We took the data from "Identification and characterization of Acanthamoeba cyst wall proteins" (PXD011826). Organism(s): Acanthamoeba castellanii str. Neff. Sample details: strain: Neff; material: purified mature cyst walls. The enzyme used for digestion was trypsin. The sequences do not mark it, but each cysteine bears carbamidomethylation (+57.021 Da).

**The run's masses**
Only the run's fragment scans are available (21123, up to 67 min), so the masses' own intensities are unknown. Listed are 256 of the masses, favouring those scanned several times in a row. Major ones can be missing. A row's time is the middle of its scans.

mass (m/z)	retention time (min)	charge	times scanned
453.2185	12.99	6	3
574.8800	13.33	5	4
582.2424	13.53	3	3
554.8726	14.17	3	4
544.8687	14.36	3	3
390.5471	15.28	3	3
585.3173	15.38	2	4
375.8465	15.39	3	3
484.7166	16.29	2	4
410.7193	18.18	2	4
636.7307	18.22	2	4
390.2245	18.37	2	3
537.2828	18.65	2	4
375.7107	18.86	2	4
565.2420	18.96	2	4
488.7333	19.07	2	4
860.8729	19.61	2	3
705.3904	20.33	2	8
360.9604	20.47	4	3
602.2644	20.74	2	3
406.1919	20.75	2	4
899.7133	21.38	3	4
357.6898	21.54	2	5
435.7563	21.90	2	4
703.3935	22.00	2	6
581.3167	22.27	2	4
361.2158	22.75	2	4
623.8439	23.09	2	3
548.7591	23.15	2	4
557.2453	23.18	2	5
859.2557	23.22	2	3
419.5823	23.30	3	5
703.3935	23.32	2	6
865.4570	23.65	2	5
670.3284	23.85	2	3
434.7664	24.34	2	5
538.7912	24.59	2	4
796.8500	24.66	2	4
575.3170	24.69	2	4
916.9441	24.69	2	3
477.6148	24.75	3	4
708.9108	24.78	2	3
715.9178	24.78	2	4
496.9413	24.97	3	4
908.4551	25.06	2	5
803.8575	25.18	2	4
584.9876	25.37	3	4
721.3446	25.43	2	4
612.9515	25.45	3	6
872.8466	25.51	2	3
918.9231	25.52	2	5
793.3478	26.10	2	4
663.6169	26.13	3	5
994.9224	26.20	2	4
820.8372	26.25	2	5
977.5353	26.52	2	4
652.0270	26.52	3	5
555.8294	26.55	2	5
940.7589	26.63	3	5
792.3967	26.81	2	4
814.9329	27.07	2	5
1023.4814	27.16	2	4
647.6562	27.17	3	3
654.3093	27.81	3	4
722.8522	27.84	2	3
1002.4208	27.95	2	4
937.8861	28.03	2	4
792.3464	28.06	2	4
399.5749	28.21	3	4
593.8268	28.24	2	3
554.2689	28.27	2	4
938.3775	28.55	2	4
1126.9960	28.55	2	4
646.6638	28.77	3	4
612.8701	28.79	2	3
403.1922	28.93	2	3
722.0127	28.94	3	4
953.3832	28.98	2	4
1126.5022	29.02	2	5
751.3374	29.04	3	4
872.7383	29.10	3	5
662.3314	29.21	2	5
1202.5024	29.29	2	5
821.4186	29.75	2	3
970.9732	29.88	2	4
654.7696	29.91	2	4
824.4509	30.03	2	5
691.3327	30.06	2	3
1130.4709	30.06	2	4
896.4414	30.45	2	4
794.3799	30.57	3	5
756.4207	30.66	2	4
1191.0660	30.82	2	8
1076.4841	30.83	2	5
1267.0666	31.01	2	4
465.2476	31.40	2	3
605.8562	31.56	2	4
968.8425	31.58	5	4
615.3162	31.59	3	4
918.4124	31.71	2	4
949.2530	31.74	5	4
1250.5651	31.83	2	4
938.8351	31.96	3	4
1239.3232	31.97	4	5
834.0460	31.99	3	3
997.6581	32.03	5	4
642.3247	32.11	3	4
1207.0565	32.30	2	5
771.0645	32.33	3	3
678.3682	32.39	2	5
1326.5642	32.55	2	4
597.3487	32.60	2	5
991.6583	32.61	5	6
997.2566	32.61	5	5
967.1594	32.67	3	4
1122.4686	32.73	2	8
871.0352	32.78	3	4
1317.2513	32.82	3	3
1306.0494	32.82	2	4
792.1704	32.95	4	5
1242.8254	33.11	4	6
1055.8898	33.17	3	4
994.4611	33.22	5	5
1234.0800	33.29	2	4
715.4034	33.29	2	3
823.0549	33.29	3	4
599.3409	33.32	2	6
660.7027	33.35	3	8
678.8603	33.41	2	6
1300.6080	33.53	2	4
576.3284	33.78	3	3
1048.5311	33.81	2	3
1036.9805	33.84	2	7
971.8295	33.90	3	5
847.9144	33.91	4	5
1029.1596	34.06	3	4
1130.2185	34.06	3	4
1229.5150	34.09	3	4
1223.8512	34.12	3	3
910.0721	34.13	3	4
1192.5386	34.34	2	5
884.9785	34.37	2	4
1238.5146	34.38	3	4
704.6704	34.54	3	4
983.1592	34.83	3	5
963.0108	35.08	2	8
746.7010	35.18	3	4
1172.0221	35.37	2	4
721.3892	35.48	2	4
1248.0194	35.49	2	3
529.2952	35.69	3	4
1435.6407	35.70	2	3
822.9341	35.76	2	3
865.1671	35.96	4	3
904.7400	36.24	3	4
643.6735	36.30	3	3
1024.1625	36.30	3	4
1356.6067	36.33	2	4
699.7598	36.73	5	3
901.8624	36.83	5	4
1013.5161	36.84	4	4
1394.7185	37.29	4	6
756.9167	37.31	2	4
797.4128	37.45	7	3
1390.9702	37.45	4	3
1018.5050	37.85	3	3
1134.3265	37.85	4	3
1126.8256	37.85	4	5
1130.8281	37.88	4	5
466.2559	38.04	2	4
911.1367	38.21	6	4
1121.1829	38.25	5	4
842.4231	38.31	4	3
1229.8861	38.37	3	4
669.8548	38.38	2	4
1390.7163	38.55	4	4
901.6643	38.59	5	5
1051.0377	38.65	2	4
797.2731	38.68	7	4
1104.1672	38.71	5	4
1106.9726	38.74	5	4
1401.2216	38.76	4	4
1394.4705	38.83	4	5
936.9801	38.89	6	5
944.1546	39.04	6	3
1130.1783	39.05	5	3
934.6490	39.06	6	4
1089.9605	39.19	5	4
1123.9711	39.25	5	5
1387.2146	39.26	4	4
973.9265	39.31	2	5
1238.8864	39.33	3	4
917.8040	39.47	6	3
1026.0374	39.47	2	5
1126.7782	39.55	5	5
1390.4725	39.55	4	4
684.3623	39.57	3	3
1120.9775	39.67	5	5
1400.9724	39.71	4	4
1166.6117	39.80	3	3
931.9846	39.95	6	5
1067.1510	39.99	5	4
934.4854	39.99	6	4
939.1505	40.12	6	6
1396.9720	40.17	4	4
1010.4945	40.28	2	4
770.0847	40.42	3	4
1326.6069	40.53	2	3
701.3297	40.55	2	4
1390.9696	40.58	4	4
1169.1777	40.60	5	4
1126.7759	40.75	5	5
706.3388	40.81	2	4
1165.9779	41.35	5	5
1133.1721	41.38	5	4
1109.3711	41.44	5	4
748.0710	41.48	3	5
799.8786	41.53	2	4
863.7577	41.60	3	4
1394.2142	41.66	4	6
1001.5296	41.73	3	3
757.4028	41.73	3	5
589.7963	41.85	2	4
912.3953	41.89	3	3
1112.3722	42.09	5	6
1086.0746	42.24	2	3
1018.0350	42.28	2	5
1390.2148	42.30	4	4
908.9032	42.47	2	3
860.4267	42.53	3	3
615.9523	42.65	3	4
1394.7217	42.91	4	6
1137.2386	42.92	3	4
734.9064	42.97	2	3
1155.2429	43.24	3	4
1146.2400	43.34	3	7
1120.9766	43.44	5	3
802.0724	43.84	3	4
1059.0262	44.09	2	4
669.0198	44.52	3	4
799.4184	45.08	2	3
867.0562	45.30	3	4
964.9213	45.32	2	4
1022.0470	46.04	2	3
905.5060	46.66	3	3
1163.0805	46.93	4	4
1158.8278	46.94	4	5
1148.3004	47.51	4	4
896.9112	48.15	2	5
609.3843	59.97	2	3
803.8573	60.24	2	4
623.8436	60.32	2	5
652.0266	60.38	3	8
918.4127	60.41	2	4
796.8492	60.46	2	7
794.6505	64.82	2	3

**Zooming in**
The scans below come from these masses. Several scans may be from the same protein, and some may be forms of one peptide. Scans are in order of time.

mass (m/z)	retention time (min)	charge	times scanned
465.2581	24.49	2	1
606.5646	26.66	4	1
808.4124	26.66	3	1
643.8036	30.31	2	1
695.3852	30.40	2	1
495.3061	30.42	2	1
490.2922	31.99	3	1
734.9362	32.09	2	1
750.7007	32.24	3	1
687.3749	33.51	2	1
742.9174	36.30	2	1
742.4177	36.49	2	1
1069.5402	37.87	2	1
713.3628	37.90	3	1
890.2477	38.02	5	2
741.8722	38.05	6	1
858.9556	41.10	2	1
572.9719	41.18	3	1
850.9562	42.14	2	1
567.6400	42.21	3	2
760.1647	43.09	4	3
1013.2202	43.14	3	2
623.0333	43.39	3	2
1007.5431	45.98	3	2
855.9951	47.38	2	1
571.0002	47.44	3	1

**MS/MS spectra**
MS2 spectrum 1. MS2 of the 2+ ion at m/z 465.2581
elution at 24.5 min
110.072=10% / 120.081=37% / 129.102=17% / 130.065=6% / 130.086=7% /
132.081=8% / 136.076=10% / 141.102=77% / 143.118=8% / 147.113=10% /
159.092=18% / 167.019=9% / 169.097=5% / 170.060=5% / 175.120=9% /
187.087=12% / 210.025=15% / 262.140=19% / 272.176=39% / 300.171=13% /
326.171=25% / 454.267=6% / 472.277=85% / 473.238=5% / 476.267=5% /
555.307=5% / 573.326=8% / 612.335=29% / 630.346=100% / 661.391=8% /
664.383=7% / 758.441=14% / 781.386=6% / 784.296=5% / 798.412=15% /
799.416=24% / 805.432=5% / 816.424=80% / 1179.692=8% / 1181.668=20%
Peak annotations: y1 = 147.113 | y2 = 262.140 | y4 = 472.277 | y5 = 573.326 | y6 = 630.346 | y7 = 816.424 | b2 = 300.171 | y1-H2O = 129.102 | y1-NH3 = 130.086 | y4-H2O = 454.267 | y6-H2O = 612.335 | y7-H2O = 798.412 | a2 = 272.176 | int(PLD) = 326.171 | immonium W = 159.092
Sequence: IWGTPLDK [high]
Protein: EF hand domain containing protein (ACA1_364690, L8GP75)

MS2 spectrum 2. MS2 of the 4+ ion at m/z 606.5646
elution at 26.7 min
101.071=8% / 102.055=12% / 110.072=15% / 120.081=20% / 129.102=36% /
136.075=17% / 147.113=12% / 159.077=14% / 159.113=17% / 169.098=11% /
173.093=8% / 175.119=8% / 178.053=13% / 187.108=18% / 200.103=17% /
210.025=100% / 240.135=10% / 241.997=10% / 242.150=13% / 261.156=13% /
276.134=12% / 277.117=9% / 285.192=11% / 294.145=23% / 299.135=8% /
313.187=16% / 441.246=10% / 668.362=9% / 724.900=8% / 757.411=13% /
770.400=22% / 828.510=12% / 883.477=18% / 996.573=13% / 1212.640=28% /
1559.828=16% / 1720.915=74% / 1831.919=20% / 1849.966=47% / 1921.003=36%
Peak annotations: y1 = 147.113 | y7 = 770.400 | y8 = 883.477 | y9 = 996.573 | y12++ = 668.362 | y13++ = 724.900 | y16 = 1720.915 | y17 = 1849.966 | y18 = 1921.003 | b2 = 187.108 | y1-H2O = 129.102 | y14-NH3 = 1559.828 | b2-H2O = 169.098 | b3-H2O = 240.135 | a2 = 159.113 | int(SA) = 159.077 | int(TA) = 173.093 | int(QL) = 242.150 | immonium Q = 101.071 | immonium E = 102.055 | immonium H = 110.072
Sequence: VSASGTAEGSQLTTHLLGMHNAIK [fairly high]
Protein: COP9 signalosome complex subunit 6 (ACA1_113780, L8H4A1)

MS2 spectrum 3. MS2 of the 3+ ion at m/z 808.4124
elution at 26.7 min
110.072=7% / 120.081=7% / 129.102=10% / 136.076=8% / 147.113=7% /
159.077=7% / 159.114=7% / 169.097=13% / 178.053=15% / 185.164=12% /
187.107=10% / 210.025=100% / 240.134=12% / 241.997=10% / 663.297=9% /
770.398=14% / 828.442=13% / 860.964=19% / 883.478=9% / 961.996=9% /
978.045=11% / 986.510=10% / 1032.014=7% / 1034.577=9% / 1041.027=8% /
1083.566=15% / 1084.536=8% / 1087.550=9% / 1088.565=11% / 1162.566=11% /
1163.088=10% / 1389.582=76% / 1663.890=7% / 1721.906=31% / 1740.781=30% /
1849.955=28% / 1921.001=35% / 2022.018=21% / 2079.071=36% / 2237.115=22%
The same neutral mass as scan 2, at another charge and at about the same time. The peaks in common include scan 2's b2, y1, y7, y8, y17 and y18.
Peak annotations: y1 = 147.113 | y7 = 770.398 | y8 = 883.478 | y15 = 1663.890 | y16++ = 860.964 | y17 = 1849.955 | y18 = 1921.001 | y19 = 2022.018 | y20 = 2079.071 | y21++ = 1083.566 | y22 = 2237.115 | y23++ = 1162.566 | b2 = 187.107 | y1-H2O = 129.102 | b2-H2O = 169.097 | b3-H2O = 240.134 | a2 = 159.114 | immonium H = 110.072
Sequence: VSASGTAEGSQLTTHLLGMHNAIK [fairly high]
Protein: COP9 signalosome complex subunit 6 (ACA1_113780, L8H4A1)

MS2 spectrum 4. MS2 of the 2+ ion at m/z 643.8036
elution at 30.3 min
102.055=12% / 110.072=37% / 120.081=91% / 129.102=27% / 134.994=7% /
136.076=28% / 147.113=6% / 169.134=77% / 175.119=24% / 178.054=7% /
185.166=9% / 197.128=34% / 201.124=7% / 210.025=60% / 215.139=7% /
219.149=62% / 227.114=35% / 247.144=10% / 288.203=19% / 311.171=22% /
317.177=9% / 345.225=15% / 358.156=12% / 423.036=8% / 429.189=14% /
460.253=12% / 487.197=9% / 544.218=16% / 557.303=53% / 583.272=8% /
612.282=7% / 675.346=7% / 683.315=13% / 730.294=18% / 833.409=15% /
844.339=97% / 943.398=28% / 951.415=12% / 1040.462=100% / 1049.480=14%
Peak annotations: y2 = 227.114 | y3 = 358.156 | y4 = 429.189 | y5 = 544.218 | y6 = 730.294 | y7 = 844.339 | y8 = 943.398 | y9 = 1040.462 | b2 = 247.144 | b5 = 557.303 | a2 = 219.149 | int(VP-CO) = 169.134 | int(VP) = 197.128 | int(PVN) = 311.171 | int(PVNWDA) = 683.315 | immonium H = 110.072 | immonium F = 120.081
Sequence: FVPVNWDAMHA [high]
Protein: EF hand domain containing protein (ACA1_364690, L8GP75)

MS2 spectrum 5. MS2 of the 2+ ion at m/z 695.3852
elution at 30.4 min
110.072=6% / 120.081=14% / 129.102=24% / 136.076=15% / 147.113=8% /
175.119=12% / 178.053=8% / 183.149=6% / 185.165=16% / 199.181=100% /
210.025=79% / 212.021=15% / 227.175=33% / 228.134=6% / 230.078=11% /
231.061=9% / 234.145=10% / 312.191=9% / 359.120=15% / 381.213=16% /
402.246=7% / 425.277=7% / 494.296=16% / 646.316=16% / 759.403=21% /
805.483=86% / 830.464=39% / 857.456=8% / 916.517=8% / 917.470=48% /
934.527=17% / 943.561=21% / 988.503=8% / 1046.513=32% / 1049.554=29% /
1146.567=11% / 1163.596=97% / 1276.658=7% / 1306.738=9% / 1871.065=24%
Peak annotations: y1 = 147.113 | y2 = 234.145 | y3 = 381.213 | y4 = 494.296 | y7 = 805.483 | y8 = 934.527 | y9 = 1049.554 | y10 = 1163.596 | b2 = 227.175 | y1-H2O = 129.102 | y8-H2O = 916.517 | y10-NH3 = 1146.567 | a2 = 199.181 | int(IN) = 228.134 | int(ND) = 230.078 | int(PTL) = 312.191 | int(NDE) = 359.120 | int(PTLL) = 425.277 | immonium F = 120.081
Sequence: IINDEPTLLFSK [high]
Protein: COP9 signalosome complex subunit 6 (ACA1_113780, L8H4A1)

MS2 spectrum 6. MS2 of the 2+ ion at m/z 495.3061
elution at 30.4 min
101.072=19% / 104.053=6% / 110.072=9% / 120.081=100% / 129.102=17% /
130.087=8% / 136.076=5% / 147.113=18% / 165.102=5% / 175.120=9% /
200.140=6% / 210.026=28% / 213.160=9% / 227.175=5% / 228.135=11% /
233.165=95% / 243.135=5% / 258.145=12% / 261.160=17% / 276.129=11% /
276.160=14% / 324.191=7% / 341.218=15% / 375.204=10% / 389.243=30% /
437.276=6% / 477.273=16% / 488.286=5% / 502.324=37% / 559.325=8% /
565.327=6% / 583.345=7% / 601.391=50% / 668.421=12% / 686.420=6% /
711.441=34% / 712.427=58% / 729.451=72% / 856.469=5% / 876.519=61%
Peak annotations: y1 = 147.113 | y3 = 389.243 | y4 = 502.324 | y5 = 601.391 | y6 = 729.451 | y7 = 876.519 | b2 = 261.160 | b4 = 488.286 | y1-H2O = 129.102 | y1-NH3 = 130.087 | y2-H2O = 258.145 | y6-H2O = 711.441 | y6-NH3 = 712.427 | a2 = 233.165 | int(QV-CO) = 200.140 | int(VL) = 213.160 | int(LL) = 227.175 | int(QV) = 228.135 | int(LE) = 243.135 | int(QVL) = 341.218 | int(FQV) = 375.204 | immonium Q = 101.072 | immonium F = 120.081
Sequence: LFQVLLEK [high]
Protein: EF hand domain containing protein (ACA1_364690, L8GP75)

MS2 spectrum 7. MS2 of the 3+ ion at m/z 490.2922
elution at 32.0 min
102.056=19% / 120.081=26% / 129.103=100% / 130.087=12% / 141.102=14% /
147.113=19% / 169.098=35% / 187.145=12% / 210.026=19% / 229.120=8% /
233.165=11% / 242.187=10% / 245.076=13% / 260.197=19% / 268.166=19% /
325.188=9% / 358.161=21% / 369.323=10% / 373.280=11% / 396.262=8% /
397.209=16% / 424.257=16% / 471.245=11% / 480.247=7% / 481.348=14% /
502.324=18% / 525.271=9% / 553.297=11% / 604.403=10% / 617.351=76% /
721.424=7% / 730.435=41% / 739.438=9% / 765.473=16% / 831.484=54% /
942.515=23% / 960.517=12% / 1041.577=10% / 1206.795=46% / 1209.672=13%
Peak annotations: y1 = 147.113 | y2 = 260.197 | y3 = 373.280 | y3++ = 187.145 | y4 = 502.324 | y5 = 617.351 | y6 = 730.435 | y7 = 831.484 | y8 = 960.517 | b2 = 242.187 | b7 = 739.438 | b11 = 1209.672 | y1-H2O = 129.103 | y1-NH3 = 130.087 | y8-H2O = 942.515 | y9-H2O = 1041.577 | b7-H2O = 721.424 | int(PA-CO) = 141.102 | int(PA) = 169.098 | int(VE) = 229.120 | int(DE) = 245.076 | int(PAV) = 268.166 | int(LDE) = 358.161 | int(KPAV) = 396.262 | int(PAVE) = 397.209 | int(LDEL) = 471.245 | immonium E = 102.056
Sequence: IKPAVETLDELLK [high]
Protein: CatecholO-methyltransferase domain containing protein 1, putative (ACA1_278110, L8H6V4)

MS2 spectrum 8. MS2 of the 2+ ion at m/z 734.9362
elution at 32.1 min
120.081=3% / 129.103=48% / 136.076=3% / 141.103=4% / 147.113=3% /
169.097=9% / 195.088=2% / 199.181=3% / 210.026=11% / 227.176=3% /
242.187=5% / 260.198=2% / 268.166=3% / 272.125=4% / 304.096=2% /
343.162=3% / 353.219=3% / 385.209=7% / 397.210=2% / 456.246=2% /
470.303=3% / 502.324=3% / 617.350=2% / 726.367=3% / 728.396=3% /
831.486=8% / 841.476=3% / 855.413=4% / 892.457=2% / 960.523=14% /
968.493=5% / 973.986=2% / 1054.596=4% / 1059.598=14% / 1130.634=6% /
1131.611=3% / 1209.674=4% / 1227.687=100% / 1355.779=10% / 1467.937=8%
Same neutral mass as scan 7, at another charge and at about the same time. Shared peaks include scan 7's b2, b11, y1, y2, y4, y5, y7 and y8.
Peak annotations: y1 = 147.113 | y2 = 260.198 | y4 = 502.324 | y5 = 617.350 | y7 = 831.486 | y8 = 960.523 | y9 = 1059.598 | y10 = 1130.634 | y11 = 1227.687 | y12 = 1355.779 | b2 = 242.187 | b11 = 1209.674 | y1-H2O = 129.103 | int(PA-CO) = 141.103 | int(PA) = 169.097 | int(LL-CO) = 199.181 | int(LL) = 227.176 | int(PAV) = 268.166 | int(PAVE) = 397.210
Sequence: IKPAVETLDELLK [high]
Protein: CatecholO-methyltransferase domain containing protein 1, putative (ACA1_278110, L8H6V4)

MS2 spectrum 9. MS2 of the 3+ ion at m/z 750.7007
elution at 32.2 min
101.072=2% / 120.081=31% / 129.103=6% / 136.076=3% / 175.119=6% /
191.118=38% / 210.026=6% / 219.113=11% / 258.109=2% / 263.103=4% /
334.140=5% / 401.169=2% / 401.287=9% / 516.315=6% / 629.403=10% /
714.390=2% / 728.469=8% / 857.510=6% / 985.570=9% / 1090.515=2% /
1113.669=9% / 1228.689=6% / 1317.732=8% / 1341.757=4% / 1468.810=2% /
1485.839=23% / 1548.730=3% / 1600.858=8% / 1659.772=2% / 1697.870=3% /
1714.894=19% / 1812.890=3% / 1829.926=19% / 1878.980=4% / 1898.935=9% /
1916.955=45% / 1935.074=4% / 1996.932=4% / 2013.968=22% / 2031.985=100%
Peak annotations: y1 = 175.119 | y3 = 401.287 | y4 = 516.315 | y5 = 629.403 | y6 = 728.469 | y7 = 857.510 | y8 = 985.570 | y9 = 1113.669 | y10 = 1228.689 | y13 = 1485.839 | y14 = 1600.858 | y15 = 1714.894 | y16 = 1829.926 | y17 = 1916.955 | y18 = 2031.985 | b2 = 219.113 | b3 = 334.140 | y13-NH3 = 1468.810 | y15-NH3 = 1697.870 | y16-NH3 = 1812.890 | y17-H2O = 1898.935 | y18-H2O = 2013.968 | a2 = 191.118 | int(QE) = 258.109 | int(FD) = 263.103 | immonium Q = 101.072 | immonium F = 120.081
Sequence: AFDSDNDGSLDKQEVLDLLR [high]
Protein: EF hand domain containing protein (ACA1_364690, L8GP75)

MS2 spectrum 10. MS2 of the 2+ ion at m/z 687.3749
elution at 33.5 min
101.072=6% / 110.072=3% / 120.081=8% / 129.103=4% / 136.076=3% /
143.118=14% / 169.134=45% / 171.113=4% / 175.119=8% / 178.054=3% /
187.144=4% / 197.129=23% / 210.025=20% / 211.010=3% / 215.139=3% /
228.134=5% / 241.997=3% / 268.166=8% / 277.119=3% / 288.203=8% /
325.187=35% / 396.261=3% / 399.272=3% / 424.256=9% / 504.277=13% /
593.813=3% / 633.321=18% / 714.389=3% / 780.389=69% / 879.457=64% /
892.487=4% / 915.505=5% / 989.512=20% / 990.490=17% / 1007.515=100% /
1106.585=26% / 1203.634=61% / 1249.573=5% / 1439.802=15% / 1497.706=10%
Peak annotations: y1 = 175.119 | y2 = 288.203 | y4 = 504.277 | y5 = 633.321 | y6 = 780.389 | y7 = 879.457 | y8 = 1007.515 | y9 = 1106.585 | y10 = 1203.634 | b2 = 171.113 | b3 = 268.166 | y8-H2O = 989.512 | y8-NH3 = 990.490 | y10-NH3++ = 593.813 | a2 = 143.118 | int(PV-CO) = 169.134 | int(PV) = 197.129 | int(VQ) = 228.134 | int(FE) = 277.119 | int(PVQ) = 325.187 | int(PVQV) = 424.256 | immonium Q = 101.072 | immonium F = 120.081
Sequence: GLPVQVFESELR [high]
Protein: COP9 signalosome complex subunit 6 (ACA1_113780, L8H4A1)

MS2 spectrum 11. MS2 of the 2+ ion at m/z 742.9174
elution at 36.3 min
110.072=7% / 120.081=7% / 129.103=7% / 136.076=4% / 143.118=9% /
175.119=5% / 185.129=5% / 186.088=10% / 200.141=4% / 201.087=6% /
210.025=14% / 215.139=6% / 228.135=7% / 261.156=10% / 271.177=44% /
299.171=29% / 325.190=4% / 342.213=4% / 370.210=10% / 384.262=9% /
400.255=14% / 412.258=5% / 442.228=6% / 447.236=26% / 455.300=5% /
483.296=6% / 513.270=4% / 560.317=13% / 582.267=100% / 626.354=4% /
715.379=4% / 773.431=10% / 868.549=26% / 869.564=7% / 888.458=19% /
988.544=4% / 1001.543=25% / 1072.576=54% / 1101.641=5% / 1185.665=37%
Peak annotations: y3 = 261.156 | y4 = 447.236 | y5 = 560.317 | y7 = 773.431 | y8 = 888.458 | y9 = 1001.543 | y10 = 1072.576 | y11 = 1185.665 | b3 = 186.088 | b4 = 299.171 | b5 = 412.258 | b6 = 483.296 | y1-H2O = 129.103 | a4 = 271.177 | a5 = 384.262 | a6 = 455.300 | int(IA) = 185.129 | int(GGI) = 228.135 | int(IDNV) = 442.228
Sequence: AGGIIAIDNVLWGGK isolated at M+1 [high]
Protein: CatecholO-methyltransferase domain containing protein 1, putative (ACA1_278110, L8H6V4)

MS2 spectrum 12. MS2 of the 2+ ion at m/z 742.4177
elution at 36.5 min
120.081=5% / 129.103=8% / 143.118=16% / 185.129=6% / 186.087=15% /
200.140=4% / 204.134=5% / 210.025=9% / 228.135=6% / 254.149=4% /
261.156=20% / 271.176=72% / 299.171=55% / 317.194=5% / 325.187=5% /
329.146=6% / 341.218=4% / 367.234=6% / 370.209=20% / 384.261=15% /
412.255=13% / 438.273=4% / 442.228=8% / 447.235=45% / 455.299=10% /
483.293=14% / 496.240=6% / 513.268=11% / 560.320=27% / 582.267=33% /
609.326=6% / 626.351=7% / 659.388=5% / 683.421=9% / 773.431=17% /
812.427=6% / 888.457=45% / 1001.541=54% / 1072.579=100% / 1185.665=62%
Peak annotations: y2 = 204.134 | y3 = 261.156 | y4 = 447.235 | y5 = 560.320 | y6 = 659.388 | y7 = 773.431 | y8 = 888.457 | y9 = 1001.541 | y10 = 1072.579 | y11 = 1185.665 | b3 = 186.087 | b4 = 299.171 | b5 = 412.255 | b6 = 483.293 | y1-H2O = 129.103 | a4 = 271.176 | a5 = 384.261 | a6 = 455.299 | int(IA) = 185.129 | int(GGI) = 228.135 | int(DNV) = 329.146 | int(GGII) = 341.218 | int(IDNV) = 442.228
Sequence: AGGIIAIDNVLWGGK [high]
Protein: CatecholO-methyltransferase domain containing protein 1, putative (ACA1_278110, L8H6V4)

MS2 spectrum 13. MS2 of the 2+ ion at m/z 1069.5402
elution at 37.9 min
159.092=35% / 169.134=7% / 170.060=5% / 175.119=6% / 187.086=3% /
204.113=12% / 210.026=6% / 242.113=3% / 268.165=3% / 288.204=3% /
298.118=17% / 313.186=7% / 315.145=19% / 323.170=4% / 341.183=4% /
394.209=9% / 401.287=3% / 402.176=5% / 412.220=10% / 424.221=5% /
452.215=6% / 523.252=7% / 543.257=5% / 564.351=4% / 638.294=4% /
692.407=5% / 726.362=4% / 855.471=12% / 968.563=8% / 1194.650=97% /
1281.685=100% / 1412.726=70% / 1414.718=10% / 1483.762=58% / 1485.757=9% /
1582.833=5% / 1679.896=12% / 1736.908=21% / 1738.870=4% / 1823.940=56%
Peak annotations: y1 = 175.119 | y2 = 288.204 | y3 = 401.287 | y4 = 564.351 | y5 = 692.407 | y6 = 855.471 | y7 = 968.563 | y9 = 1194.650 | y10 = 1281.685 | y11 = 1412.726 | y12 = 1483.762 | y13 = 1582.833 | y14 = 1679.896 | y15 = 1736.908 | y16 = 1823.940 | b2 = 315.145 | b3 = 402.176 | b7 = 726.362 | b2-NH3 = 298.118 | b6-NH3 = 638.294 | int(SGP) = 242.113 | int(PVA) = 268.165 | int(SGPV) = 341.183 | immonium W = 159.092
Sequence: WQSGPVAMSPELYQYLLR [high]
Protein: CatecholO-methyltransferase domain containing protein 1, putative (ACA1_278110, L8H6V4)

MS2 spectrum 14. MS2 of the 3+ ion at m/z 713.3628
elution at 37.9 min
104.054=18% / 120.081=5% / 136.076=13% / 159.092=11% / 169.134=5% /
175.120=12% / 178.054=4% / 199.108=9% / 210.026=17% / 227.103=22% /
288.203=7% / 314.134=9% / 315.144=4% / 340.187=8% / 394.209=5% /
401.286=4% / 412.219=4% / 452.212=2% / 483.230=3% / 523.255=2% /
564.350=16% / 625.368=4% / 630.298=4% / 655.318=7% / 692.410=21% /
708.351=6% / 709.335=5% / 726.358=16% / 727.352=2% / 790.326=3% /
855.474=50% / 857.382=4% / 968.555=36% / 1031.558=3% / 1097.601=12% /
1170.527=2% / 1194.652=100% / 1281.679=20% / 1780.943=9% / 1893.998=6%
The same neutral mass as scan 13, in a different charge state and at about the same time. Shared peaks include that scan's y2, y3, y4, y5, y6, y7, y9 and y10.
Peak annotations: y1 = 175.120 | y2 = 288.203 | y3 = 401.286 | y4 = 564.350 | y5 = 692.410 | y6 = 855.474 | y7 = 968.555 | y8 = 1097.601 | y9 = 1194.652 | y10 = 1281.679 | b2 = 315.144 | b6 = 655.318 | b7 = 726.358 | b11 = 1170.527 | b7-H2O = 708.351 | b7-NH3 = 709.335 | int(PE-CO) = 199.108 | int(PE) = 227.103 | int(SPE) = 314.134 | int(PEL) = 340.187 | immonium M = 104.054 | immonium Y = 136.076 | immonium W = 159.092
Sequence: WQSGPVAMSPELYQYLLR [high]
Protein: CatecholO-methyltransferase domain containing protein 1, putative (ACA1_278110, L8H6V4)

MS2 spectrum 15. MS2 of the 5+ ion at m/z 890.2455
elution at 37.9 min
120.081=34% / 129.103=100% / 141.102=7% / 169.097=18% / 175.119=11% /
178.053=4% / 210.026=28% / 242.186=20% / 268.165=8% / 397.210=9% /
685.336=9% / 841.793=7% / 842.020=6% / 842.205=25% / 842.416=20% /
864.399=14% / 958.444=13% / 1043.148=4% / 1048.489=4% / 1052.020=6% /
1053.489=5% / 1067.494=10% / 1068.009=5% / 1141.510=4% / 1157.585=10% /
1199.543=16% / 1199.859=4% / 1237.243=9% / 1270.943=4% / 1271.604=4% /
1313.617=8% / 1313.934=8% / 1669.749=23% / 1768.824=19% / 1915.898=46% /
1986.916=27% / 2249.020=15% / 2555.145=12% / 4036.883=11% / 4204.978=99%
Peak annotations: y1 = 175.119 | y6 = 864.399 | y8 = 1141.510 | y13 = 1669.749 | y14 = 1768.824 | y15 = 1915.898 | y15++ = 958.444 | y16 = 1986.916 | y17++ = 1067.494 | y18 = 2249.020 | y34 = 4036.883 | y36 = 4204.978 | b2 = 242.186 | int(PA-CO) = 141.102 | int(PA) = 169.097 | int(PAV) = 268.165 | immonium F = 120.081
Sequence: IKPAVETLDELLKEGQQGTFDFAFVDADKVNYPHYYER isolated at M+1 [medium]
Protein: CatecholO-methyltransferase domain containing protein 1, putative (ACA1_278110, L8H6V4), if the peptide is right

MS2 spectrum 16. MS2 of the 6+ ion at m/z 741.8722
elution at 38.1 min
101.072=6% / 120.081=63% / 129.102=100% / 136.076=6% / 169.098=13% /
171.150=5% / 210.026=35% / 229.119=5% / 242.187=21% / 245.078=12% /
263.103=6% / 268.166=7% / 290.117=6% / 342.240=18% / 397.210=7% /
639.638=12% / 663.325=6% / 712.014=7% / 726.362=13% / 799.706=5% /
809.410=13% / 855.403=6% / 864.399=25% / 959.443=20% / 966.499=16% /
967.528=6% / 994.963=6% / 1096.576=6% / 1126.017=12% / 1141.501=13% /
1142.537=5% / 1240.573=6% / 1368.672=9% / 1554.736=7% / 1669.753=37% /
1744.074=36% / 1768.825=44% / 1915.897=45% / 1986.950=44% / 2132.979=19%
Peak annotations: y6 = 864.399 | y8 = 1141.501 | y9 = 1240.573 | y10 = 1368.672 | y12 = 1554.736 | y13 = 1669.753 | y14 = 1768.825 | y15 = 1915.897 | y16 = 1986.950 | y17+++ = 712.014 | b2 = 242.187 | b9 = 967.528 | b10 = 1096.576 | int(PA) = 169.098 | int(VE) = 229.119 | int(DE) = 245.078 | int(FD) = 263.103 | int(PAV) = 268.166 | int(PAVE) = 397.210 | immonium Q = 101.072 | immonium F = 120.081 | immonium Y = 136.076
Sequence: IKPAVETLDELLKEGQQGTFDFAFVDADKVNYPHYYER [fairly high]
Protein: CatecholO-methyltransferase domain containing protein 1, putative (ACA1_278110, L8H6V4)

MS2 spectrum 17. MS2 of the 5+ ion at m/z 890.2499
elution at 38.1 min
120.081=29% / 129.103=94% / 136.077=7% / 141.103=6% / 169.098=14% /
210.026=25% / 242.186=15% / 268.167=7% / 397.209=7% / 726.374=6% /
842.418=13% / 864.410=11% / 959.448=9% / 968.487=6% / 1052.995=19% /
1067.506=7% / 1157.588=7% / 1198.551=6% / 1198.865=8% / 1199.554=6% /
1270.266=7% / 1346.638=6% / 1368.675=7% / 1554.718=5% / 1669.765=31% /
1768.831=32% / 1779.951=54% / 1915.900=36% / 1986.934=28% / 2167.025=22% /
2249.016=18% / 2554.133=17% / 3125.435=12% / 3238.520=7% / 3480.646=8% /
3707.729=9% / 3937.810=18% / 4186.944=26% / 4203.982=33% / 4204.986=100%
Peak annotations: y6 = 864.410 | y10 = 1368.675 | y12 = 1554.718 | y13 = 1669.765 | y14 = 1768.831 | y15 = 1915.900 | y16 = 1986.934 | y17++ = 1067.506 | y18 = 2249.016 | y19++ = 1198.551 | y21 = 2554.133 | y31 = 3707.729 | y32+++ = 1270.266 | y33 = 3937.810 | y36 = 4204.986 | y37++ = 2167.025 | b2 = 242.186 | y36-H2O = 4186.944 | int(PA-CO) = 141.103 | int(PA) = 169.098 | int(PAV) = 268.167 | int(PAVE) = 397.209 | immonium F = 120.081 | immonium Y = 136.077
Sequence: IKPAVETLDELLKEGQQGTFDFAFVDADKVNYPHYYER isolated at M+1 [medium]; IKPAVETLDELLKEGQQ[Deamidated]GTFDFAFVDADKVNYPHYYER [very low]; IKPAVETLDELLKEGQ[Deamidated]QGTFDFAFVDADKVNYPHYYER [very low]
Deamidation and a 13C precursor both add about 1 Da.
Protein: CatecholO-methyltransferase domain containing protein 1, putative (ACA1_278110, L8H6V4)

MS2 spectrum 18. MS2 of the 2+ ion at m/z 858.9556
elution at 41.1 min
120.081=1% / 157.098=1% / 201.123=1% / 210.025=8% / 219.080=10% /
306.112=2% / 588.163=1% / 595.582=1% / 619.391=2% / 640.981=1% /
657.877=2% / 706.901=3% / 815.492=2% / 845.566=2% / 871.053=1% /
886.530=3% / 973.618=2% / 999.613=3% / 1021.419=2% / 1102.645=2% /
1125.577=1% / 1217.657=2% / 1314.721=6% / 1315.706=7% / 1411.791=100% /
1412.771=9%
Peak annotations: y5 = 619.391 | y7 = 845.566 | y9 = 973.618 | y10 = 1102.645 | y12 = 1314.721 | y12++ = 657.877 | y13 = 1411.791 | b2 = 219.080 | b3 = 306.112 | immonium F = 120.081
Sequence: M[Oxidation]ASPPDEGALIAFLLR [fairly high]
Protein: CatecholO-methyltransferase domain containing protein 1, putative (ACA1_278110, L8H6V4)

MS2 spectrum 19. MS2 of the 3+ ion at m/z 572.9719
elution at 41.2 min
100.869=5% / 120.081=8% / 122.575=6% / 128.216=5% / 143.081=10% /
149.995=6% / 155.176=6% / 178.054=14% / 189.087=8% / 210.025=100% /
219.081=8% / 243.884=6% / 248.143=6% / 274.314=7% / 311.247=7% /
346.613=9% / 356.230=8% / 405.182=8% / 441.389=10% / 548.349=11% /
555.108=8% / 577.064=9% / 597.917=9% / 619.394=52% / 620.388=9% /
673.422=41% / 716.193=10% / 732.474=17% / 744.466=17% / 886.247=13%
Peak annotations: y4 = 548.349 | y5 = 619.394 | y6 = 732.474 | b2 = 219.081 | immonium F = 120.081
Sequence: M[Oxidation]ASPPDEGALIAFLLR [fairly high]
Protein: CatecholO-methyltransferase domain containing protein 1, putative (ACA1_278110, L8H6V4)

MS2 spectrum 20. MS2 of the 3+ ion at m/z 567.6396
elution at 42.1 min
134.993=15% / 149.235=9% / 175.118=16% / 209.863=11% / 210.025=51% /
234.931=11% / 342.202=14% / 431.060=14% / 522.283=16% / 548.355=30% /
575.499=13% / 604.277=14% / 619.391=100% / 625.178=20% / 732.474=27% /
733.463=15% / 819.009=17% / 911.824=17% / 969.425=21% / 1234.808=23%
Against scan 19, this peptide measures about 16.00 Da lighter. Recurring here: that scan's y4, y5 and y6.
Peak annotations: y1 = 175.118 | y4 = 548.355 | y5 = 619.391 | y6 = 732.474 | b10 = 969.425
Sequence: MASPPDEGALIAFLLR [fairly high]
Protein: CatecholO-methyltransferase domain containing protein 1, putative (ACA1_278110, L8H6V4)

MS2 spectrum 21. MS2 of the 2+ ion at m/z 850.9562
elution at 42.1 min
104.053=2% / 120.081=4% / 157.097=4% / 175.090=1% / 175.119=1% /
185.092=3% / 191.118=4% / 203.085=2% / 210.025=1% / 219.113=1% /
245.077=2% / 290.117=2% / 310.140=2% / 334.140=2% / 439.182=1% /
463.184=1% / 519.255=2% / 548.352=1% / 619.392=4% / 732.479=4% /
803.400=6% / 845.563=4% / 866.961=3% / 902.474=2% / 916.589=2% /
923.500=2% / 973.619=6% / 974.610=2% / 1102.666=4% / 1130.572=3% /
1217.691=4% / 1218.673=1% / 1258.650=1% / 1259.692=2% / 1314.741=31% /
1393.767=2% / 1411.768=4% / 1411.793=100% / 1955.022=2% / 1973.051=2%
Same neutral mass as scan 20, in a different charge state and at about the same time. Shared peaks include that scan's y1, y4, y5 and y6.
Peak annotations: y1 = 175.119 | y4 = 548.352 | y5 = 619.392 | y6 = 732.479 | y7 = 845.563 | y8 = 916.589 | y9 = 973.619 | y10 = 1102.666 | y11 = 1217.691 | y12 = 1314.741 | y13 = 1411.793 | b2 = 203.085 | b3 = 290.117 | y13-H2O = 1393.767 | a2 = 175.090 | int(SP-CO) = 157.097 | int(SP) = 185.092 | int(AF-CO) = 191.118 | int(AF) = 219.113 | int(DE) = 245.077 | int(PPD) = 310.140 | int(PPDE) = 439.182 | immonium M = 104.053 | immonium F = 120.081
Sequence: MASPPDEGALIAFLLR [high]
Protein: CatecholO-methyltransferase domain containing protein 1, putative (ACA1_278110, L8H6V4)

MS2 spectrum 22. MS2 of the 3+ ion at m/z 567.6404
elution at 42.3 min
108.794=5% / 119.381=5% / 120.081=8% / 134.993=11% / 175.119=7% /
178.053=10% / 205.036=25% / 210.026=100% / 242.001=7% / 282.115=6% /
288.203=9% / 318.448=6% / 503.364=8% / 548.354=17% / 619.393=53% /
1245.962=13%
The same neutral mass as scan 21, at another charge and at about the same time. Recurring here: scan 21's y1, y4 and y5.
Peak annotations: y1 = 175.119 | y2 = 288.203 | y4 = 548.354 | y5 = 619.393 | immonium F = 120.081
Sequence: MASPPDEGALIAFLLR [fairly high]
Protein: CatecholO-methyltransferase domain containing protein 1, putative (ACA1_278110, L8H6V4)

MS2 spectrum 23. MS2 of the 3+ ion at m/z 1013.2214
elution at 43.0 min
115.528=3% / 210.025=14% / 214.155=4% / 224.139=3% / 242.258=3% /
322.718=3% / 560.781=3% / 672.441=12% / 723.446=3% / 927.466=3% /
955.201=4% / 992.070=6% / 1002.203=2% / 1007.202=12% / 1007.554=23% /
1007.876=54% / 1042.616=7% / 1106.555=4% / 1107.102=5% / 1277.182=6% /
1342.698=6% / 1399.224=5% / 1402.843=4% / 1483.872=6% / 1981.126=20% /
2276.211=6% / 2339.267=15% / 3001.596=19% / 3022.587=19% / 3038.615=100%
Peak annotations: y6 = 672.441 | y10 = 1042.616 | y18 = 1981.126 | y21 = 2339.267 | y23++ = 1277.182 | b2-H2O = 224.139 | a2 = 214.155 | precursor-H2O+++ = 1007.202 | precursor-NH3+++ = 1007.554
Sequence: QLNETIKDDNRVEPVMLAIADGLTLLR [low]
Protein: CatecholO-methyltransferase domain containing protein 1, putative (ACA1_278110, L8H6V4), if the peptide is right

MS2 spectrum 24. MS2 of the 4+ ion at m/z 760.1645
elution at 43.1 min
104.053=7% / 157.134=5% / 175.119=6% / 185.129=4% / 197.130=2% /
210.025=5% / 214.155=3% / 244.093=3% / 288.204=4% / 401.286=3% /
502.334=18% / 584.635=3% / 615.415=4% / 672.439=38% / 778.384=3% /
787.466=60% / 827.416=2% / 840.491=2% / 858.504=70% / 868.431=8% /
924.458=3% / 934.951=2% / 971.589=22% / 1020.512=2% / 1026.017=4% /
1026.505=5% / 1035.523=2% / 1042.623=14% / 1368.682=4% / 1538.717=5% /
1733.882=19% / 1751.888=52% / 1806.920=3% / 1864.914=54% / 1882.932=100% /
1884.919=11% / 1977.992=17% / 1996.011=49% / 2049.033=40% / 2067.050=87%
Peak annotations: y1 = 175.119 | y2 = 288.204 | y3 = 401.286 | y4 = 502.334 | y5 = 615.415 | y6 = 672.439 | y7 = 787.466 | y8 = 858.504 | y9 = 971.589 | y10 = 1042.623 | b13++ = 778.384 | b15 = 1751.888 | b15+++ = 584.635 | b16 = 1882.932 | b17 = 1996.011 | b18 = 2067.050 | y8-H2O = 840.491 | b15-H2O = 1733.882 | b16-H2O = 1864.914 | b17-H2O = 1977.992 | b18-H2O = 2049.033 | a2 = 214.155 | int(LA-CO) = 157.134 | int(LA) = 185.129 | int(PV) = 197.130 | int(NE) = 244.093 | immonium M = 104.053
Sequence: QLNETIKDDNRVEPVMLAIADGLTLLR [high]
Protein: CatecholO-methyltransferase domain containing protein 1, putative (ACA1_278110, L8H6V4)

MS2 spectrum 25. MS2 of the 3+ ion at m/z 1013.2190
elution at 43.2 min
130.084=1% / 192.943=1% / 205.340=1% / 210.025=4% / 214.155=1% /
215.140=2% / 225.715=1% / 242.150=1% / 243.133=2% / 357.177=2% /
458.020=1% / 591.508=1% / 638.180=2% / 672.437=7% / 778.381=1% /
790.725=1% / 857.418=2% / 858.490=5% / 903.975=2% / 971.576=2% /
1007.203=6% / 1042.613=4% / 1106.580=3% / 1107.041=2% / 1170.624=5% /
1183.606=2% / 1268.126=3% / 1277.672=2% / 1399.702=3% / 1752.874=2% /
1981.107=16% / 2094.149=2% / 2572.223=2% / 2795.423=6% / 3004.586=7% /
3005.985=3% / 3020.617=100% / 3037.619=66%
The same neutral mass as scan 24, in a different charge state and at about the same time. Shared peaks include that scan's b13++, y6, y8, y9 and y10.
Peak annotations: y6 = 672.437 | y8 = 858.490 | y9 = 971.576 | y10 = 1042.613 | y18 = 1981.107 | b2 = 242.150 | b13++ = 778.381 | b21++ = 1183.606 | a2 = 214.155 | precursor-H2O+++ = 1007.203 | precursor = 3037.619
Sequence: QLNETIKDDNRVEPVMLAIADGLTLLR [fairly high]
Protein: CatecholO-methyltransferase domain containing protein 1, putative (ACA1_278110, L8H6V4)

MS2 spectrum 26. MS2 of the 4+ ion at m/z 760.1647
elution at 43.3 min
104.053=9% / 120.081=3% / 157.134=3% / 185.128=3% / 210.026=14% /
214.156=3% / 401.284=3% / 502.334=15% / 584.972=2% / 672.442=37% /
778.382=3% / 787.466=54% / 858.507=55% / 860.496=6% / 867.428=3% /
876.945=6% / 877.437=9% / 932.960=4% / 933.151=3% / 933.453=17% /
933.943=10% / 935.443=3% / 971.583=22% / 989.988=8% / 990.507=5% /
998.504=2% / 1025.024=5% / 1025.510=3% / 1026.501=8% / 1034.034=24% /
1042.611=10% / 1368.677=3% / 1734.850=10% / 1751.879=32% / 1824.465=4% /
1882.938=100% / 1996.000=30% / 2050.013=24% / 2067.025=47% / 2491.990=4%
The same precursor as scan 24 and at about the same time. The peaks in common include that scan's b18, y3, y4, y6, y7, y8, y9 and y10.
Peak annotations: y3 = 401.284 | y4 = 502.334 | y6 = 672.442 | y7 = 787.466 | y8 = 858.507 | y9 = 971.583 | y10 = 1042.611 | b13++ = 778.382 | b15 = 1751.879 | b16 = 1882.938 | b17 = 1996.000 | b17++ = 998.504 | b18 = 2067.025 | b18++ = 1034.034 | b15-NH3 = 1734.850 | b15-H2O++ = 867.428 | b16-H2O++ = 932.960 | b16-NH3++ = 933.453 | b17-NH3++ = 989.988 | b18-NH3 = 2050.013 | b18-H2O++ = 1025.024 | b18-NH3++ = 1025.510 | a2 = 214.156 | int(LA-CO) = 157.134 | int(LA) = 185.128 | immonium M = 104.053
Sequence: QLNETIKDDNRVEPVMLAIADGLTLLR [fairly high]
Protein: CatecholO-methyltransferase domain containing protein 1, putative (ACA1_278110, L8H6V4)

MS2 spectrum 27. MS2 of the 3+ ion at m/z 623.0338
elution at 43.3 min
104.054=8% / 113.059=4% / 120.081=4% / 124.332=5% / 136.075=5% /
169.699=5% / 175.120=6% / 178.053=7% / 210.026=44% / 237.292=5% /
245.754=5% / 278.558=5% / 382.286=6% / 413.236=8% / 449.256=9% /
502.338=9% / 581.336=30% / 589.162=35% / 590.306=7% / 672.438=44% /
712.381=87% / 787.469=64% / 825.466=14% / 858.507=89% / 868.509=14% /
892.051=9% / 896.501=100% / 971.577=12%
Against scan 24, the neutral mass is about 1170.55 Da lighter. Recurring here: that scan's y1, y4, y6, y7, y8 and y9. Shifted by that mass: that scan's b15 to 581.336 (b5 here), b16 to 712.381 (b6 here), b17 to 825.466 (b7 here), b18 to 896.501 (b8 here).
Peak annotations: y1 = 175.120 | y4 = 502.338 | y6 = 672.438 | y7 = 787.469 | y8 = 858.507 | y9 = 971.577 | b5 = 581.336 | b6 = 712.381 | b7 = 825.466 | b7++ = 413.236 | b8 = 896.501 | b2-NH3++ = 120.081 | a8 = 868.509 | immonium M = 104.054
Sequence: RVEPVMLAIADGLTLLR [high]
Protein: CatecholO-methyltransferase domain containing protein 1, putative (ACA1_278110, L8H6V4)

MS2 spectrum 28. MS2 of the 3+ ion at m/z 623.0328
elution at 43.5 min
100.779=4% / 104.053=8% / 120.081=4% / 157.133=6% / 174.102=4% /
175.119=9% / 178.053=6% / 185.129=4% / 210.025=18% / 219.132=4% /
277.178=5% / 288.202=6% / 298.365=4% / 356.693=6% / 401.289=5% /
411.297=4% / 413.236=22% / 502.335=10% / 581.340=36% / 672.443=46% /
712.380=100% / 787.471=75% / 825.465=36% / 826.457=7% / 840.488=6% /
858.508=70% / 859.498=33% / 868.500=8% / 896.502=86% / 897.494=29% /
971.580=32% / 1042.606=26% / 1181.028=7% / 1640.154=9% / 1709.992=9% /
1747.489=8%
Same precursor as scan 27 and at about the same time. The peaks in common include that scan's b7++, b8, y1, y4, y6, y7, y8 and y9.
Peak annotations: y1 = 175.119 | y2 = 288.202 | y3 = 401.289 | y4 = 502.335 | y6 = 672.443 | y7 = 787.471 | y8 = 858.508 | y9 = 971.580 | b5 = 581.340 | b6 = 712.380 | b6++ = 356.693 | b7 = 825.465 | b7++ = 413.236 | b8 = 896.502 | y8-H2O = 840.488 | int(LA-CO) = 157.133 | int(LA) = 185.129 | immonium M = 104.053
Sequence: RVEPVMLAIADGLTLLR [high]
Protein: CatecholO-methyltransferase domain containing protein 1, putative (ACA1_278110, L8H6V4)

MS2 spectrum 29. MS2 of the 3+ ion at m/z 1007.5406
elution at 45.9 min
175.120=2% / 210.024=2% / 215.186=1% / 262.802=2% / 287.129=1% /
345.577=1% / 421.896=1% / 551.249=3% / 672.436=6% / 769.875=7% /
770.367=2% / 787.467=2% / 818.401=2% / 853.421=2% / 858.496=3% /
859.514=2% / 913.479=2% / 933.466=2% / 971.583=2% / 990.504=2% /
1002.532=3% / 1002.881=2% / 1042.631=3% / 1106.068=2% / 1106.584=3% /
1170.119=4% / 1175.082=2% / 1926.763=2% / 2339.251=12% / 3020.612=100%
Against scan 24, this peptide measures about 17.03 Da lighter. Recurring here: scan 24's y1, y6, y7, y8, y9 and y10. Moved by the same mass, divided by the ion's charge: scan 24's b13++ to 769.875.
Peak annotations: y1 = 175.120 | y6 = 672.436 | y7 = 787.467 | y8 = 858.496 | y9 = 971.583 | y10 = 1042.631 | y21 = 2339.251 | y21++ = 1170.119 | b13++ = 769.875 | b14++ = 818.401 | b16++ = 933.466 | b21++ = 1175.082 | b5-H2O = 551.249 | precursor = 3020.612
Sequence: [Gln->pyro-Glu]-QLNETIKDDNRVEPVMLAIADGLTLLR [fairly high]
Protein: CatecholO-methyltransferase domain containing protein 1, putative (ACA1_278110, L8H6V4)

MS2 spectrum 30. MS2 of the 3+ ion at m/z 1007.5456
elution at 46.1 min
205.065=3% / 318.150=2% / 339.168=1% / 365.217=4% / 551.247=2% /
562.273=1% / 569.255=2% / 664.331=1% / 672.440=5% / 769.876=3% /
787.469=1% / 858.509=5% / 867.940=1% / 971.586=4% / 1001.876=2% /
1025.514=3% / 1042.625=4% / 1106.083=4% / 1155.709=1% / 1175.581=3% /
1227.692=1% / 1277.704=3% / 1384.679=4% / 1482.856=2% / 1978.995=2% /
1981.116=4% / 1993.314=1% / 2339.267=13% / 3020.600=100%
The same precursor as scan 29 and at about the same time. Recurring here: scan 29's b13++, y6, y7, y8, y9, y10 and y21.
Peak annotations: y6 = 672.440 | y7 = 787.469 | y8 = 858.509 | y9 = 971.586 | y10 = 1042.625 | y11 = 1155.709 | y14 = 1482.856 | y18 = 1981.116 | y20++ = 1106.083 | y21 = 2339.267 | b3 = 339.168 | b5 = 569.255 | b13++ = 769.876 | b15++ = 867.940 | b17 = 1978.995 | b18++ = 1025.514 | b5-H2O = 551.247 | b6-H2O = 664.331 | precursor-NH3+++ = 1001.876 | precursor = 3020.600
Sequence: [Gln->pyro-Glu]-QLNETIKDDNRVEPVMLAIADGLTLLR [high]
Protein: CatecholO-methyltransferase domain containing protein 1, putative (ACA1_278110, L8H6V4)

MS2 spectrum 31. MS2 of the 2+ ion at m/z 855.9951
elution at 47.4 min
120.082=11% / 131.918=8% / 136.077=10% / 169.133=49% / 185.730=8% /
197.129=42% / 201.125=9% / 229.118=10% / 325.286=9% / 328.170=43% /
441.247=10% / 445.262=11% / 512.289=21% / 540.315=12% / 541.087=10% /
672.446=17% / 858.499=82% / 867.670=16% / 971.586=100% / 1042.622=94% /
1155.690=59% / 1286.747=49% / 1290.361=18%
Relative to scan 28, the neutral mass is about 156.10 Da lighter. Recurring here: scan 28's y6, y8 and y9.
Peak annotations: y6 = 672.446 | y8 = 858.499 | y9 = 971.586 | y10 = 1042.622 | y12 = 1286.747 | b2 = 229.118 | a2 = 201.125 | int(PV-CO) = 169.133 | int(PV) = 197.129 | int(PVM) = 328.170 | int(PVMLA) = 512.289
Sequence: VEPVMLAIADGLTLLR [fairly high]
Protein: CatecholO-methyltransferase domain containing protein 1, putative (ACA1_278110, L8H6V4)

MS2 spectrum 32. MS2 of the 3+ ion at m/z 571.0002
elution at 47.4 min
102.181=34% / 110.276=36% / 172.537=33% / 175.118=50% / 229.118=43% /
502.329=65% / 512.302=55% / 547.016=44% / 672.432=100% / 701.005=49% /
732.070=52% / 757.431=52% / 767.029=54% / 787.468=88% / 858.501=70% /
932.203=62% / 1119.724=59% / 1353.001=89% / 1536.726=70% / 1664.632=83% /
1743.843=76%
The same neutral mass as scan 31, at another charge and at about the same time. Recurring here: that scan's b2, y6 and y8.
Peak annotations: y1 = 175.118 | y4 = 502.329 | y6 = 672.432 | y7 = 787.468 | y8 = 858.501 | b2 = 229.118
Sequence: VEPVMLAIADGLTLLR [fairly high]
Protein: CatecholO-methyltransferase domain containing protein 1, putative (ACA1_278110, L8H6V4)

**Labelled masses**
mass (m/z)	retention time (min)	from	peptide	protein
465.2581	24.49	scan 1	IWGTPLDK	EF hand domain containing protein (L8GP75)
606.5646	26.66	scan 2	VSASGTAEGSQLTTHLLGMHNAIK	COP9 signalosome complex subunit 6 (L8H4A1)
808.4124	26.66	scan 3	VSASGTAEGSQLTTHLLGMHNAIK	COP9 signalosome complex subunit 6 (L8H4A1)
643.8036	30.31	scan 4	FVPVNWDAMHA	EF hand domain containing protein (L8GP75)
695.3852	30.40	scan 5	IINDEPTLLFSK	COP9 signalosome complex subunit 6 (L8H4A1)
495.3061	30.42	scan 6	LFQVLLEK	EF hand domain containing protein (L8GP75)
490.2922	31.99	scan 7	IKPAVETLDELLK	CatecholO-methyltransferase domain containing protein 1, putative (L8H6V4)
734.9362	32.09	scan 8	IKPAVETLDELLK	CatecholO-methyltransferase domain containing protein 1, putative (L8H6V4)
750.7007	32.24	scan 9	AFDSDNDGSLDKQEVLDLLR	EF hand domain containing protein (L8GP75)
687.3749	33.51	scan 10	GLPVQVFESELR	COP9 signalosome complex subunit 6 (L8H4A1)
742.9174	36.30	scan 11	AGGIIAIDNVLWGGK isolated at M+1	CatecholO-methyltransferase domain containing protein 1, putative (L8H6V4)
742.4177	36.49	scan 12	AGGIIAIDNVLWGGK	CatecholO-methyltransferase domain containing protein 1, putative (L8H6V4)
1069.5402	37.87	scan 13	WQSGPVAMSPELYQYLLR	CatecholO-methyltransferase domain containing protein 1, putative (L8H6V4)
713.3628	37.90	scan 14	WQSGPVAMSPELYQYLLR	CatecholO-methyltransferase domain containing protein 1, putative (L8H6V4)
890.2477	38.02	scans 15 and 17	IKPAVETLDELLKEGQQGTFDFAFVDADKVNYPHYYER isolated at M+1 (uncertain)	CatecholO-methyltransferase domain containing protein 1, putative (L8H6V4), if the peptide is right
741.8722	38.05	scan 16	IKPAVETLDELLKEGQQGTFDFAFVDADKVNYPHYYER	CatecholO-methyltransferase domain containing protein 1, putative (L8H6V4)
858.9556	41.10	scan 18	M[Oxidation]ASPPDEGALIAFLLR	CatecholO-methyltransferase domain containing protein 1, putative (L8H6V4)
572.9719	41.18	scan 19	M[Oxidation]ASPPDEGALIAFLLR	CatecholO-methyltransferase domain containing protein 1, putative (L8H6V4)
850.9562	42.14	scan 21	MASPPDEGALIAFLLR	CatecholO-methyltransferase domain containing protein 1, putative (L8H6V4)
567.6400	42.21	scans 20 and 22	MASPPDEGALIAFLLR	CatecholO-methyltransferase domain containing protein 1, putative (L8H6V4)
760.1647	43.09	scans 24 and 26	QLNETIKDDNRVEPVMLAIADGLTLLR	CatecholO-methyltransferase domain containing protein 1, putative (L8H6V4)
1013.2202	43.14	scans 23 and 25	QLNETIKDDNRVEPVMLAIADGLTLLR	CatecholO-methyltransferase domain containing protein 1, putative (L8H6V4)
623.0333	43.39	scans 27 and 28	RVEPVMLAIADGLTLLR	CatecholO-methyltransferase domain containing protein 1, putative (L8H6V4)
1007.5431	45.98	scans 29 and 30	[Gln->pyro-Glu]-QLNETIKDDNRVEPVMLAIADGLTLLR	CatecholO-methyltransferase domain containing protein 1, putative (L8H6V4)
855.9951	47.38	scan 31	VEPVMLAIADGLTLLR	CatecholO-methyltransferase domain containing protein 1, putative (L8H6V4)
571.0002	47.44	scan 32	VEPVMLAIADGLTLLR	CatecholO-methyltransferase domain containing protein 1, putative (L8H6V4)

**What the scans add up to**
- Scans 1, 4, 6 and 9: 4 peptides of EF hand domain containing protein (ACA1_364690, L8GP75). These scans cover residues 124-134, 138-165 and 191-198 of its 203 residues.
- Scans 2, 3, 5 and 10: 3 peptides of COP9 signalosome complex subunit 6 (ACA1_113780, L8H4A1). These scans cover residues 148-171 and 192-215 of its 314 residues.
- Scans 7, 8, 11, 12, 13, 14, 16, 17, 18, 19, 20, 21, 22, 24, 25, 26, 27, 28, 29, 30, 31 and 32: 8 peptides of CatecholO-methyltransferase domain containing protein 1, putative (ACA1_278110, L8H6V4). These scans cover residues 12-29, 53-68, 129-166, 173-187 and 203-229 of its 233 residues. Scans 15 and 23 may belong here too.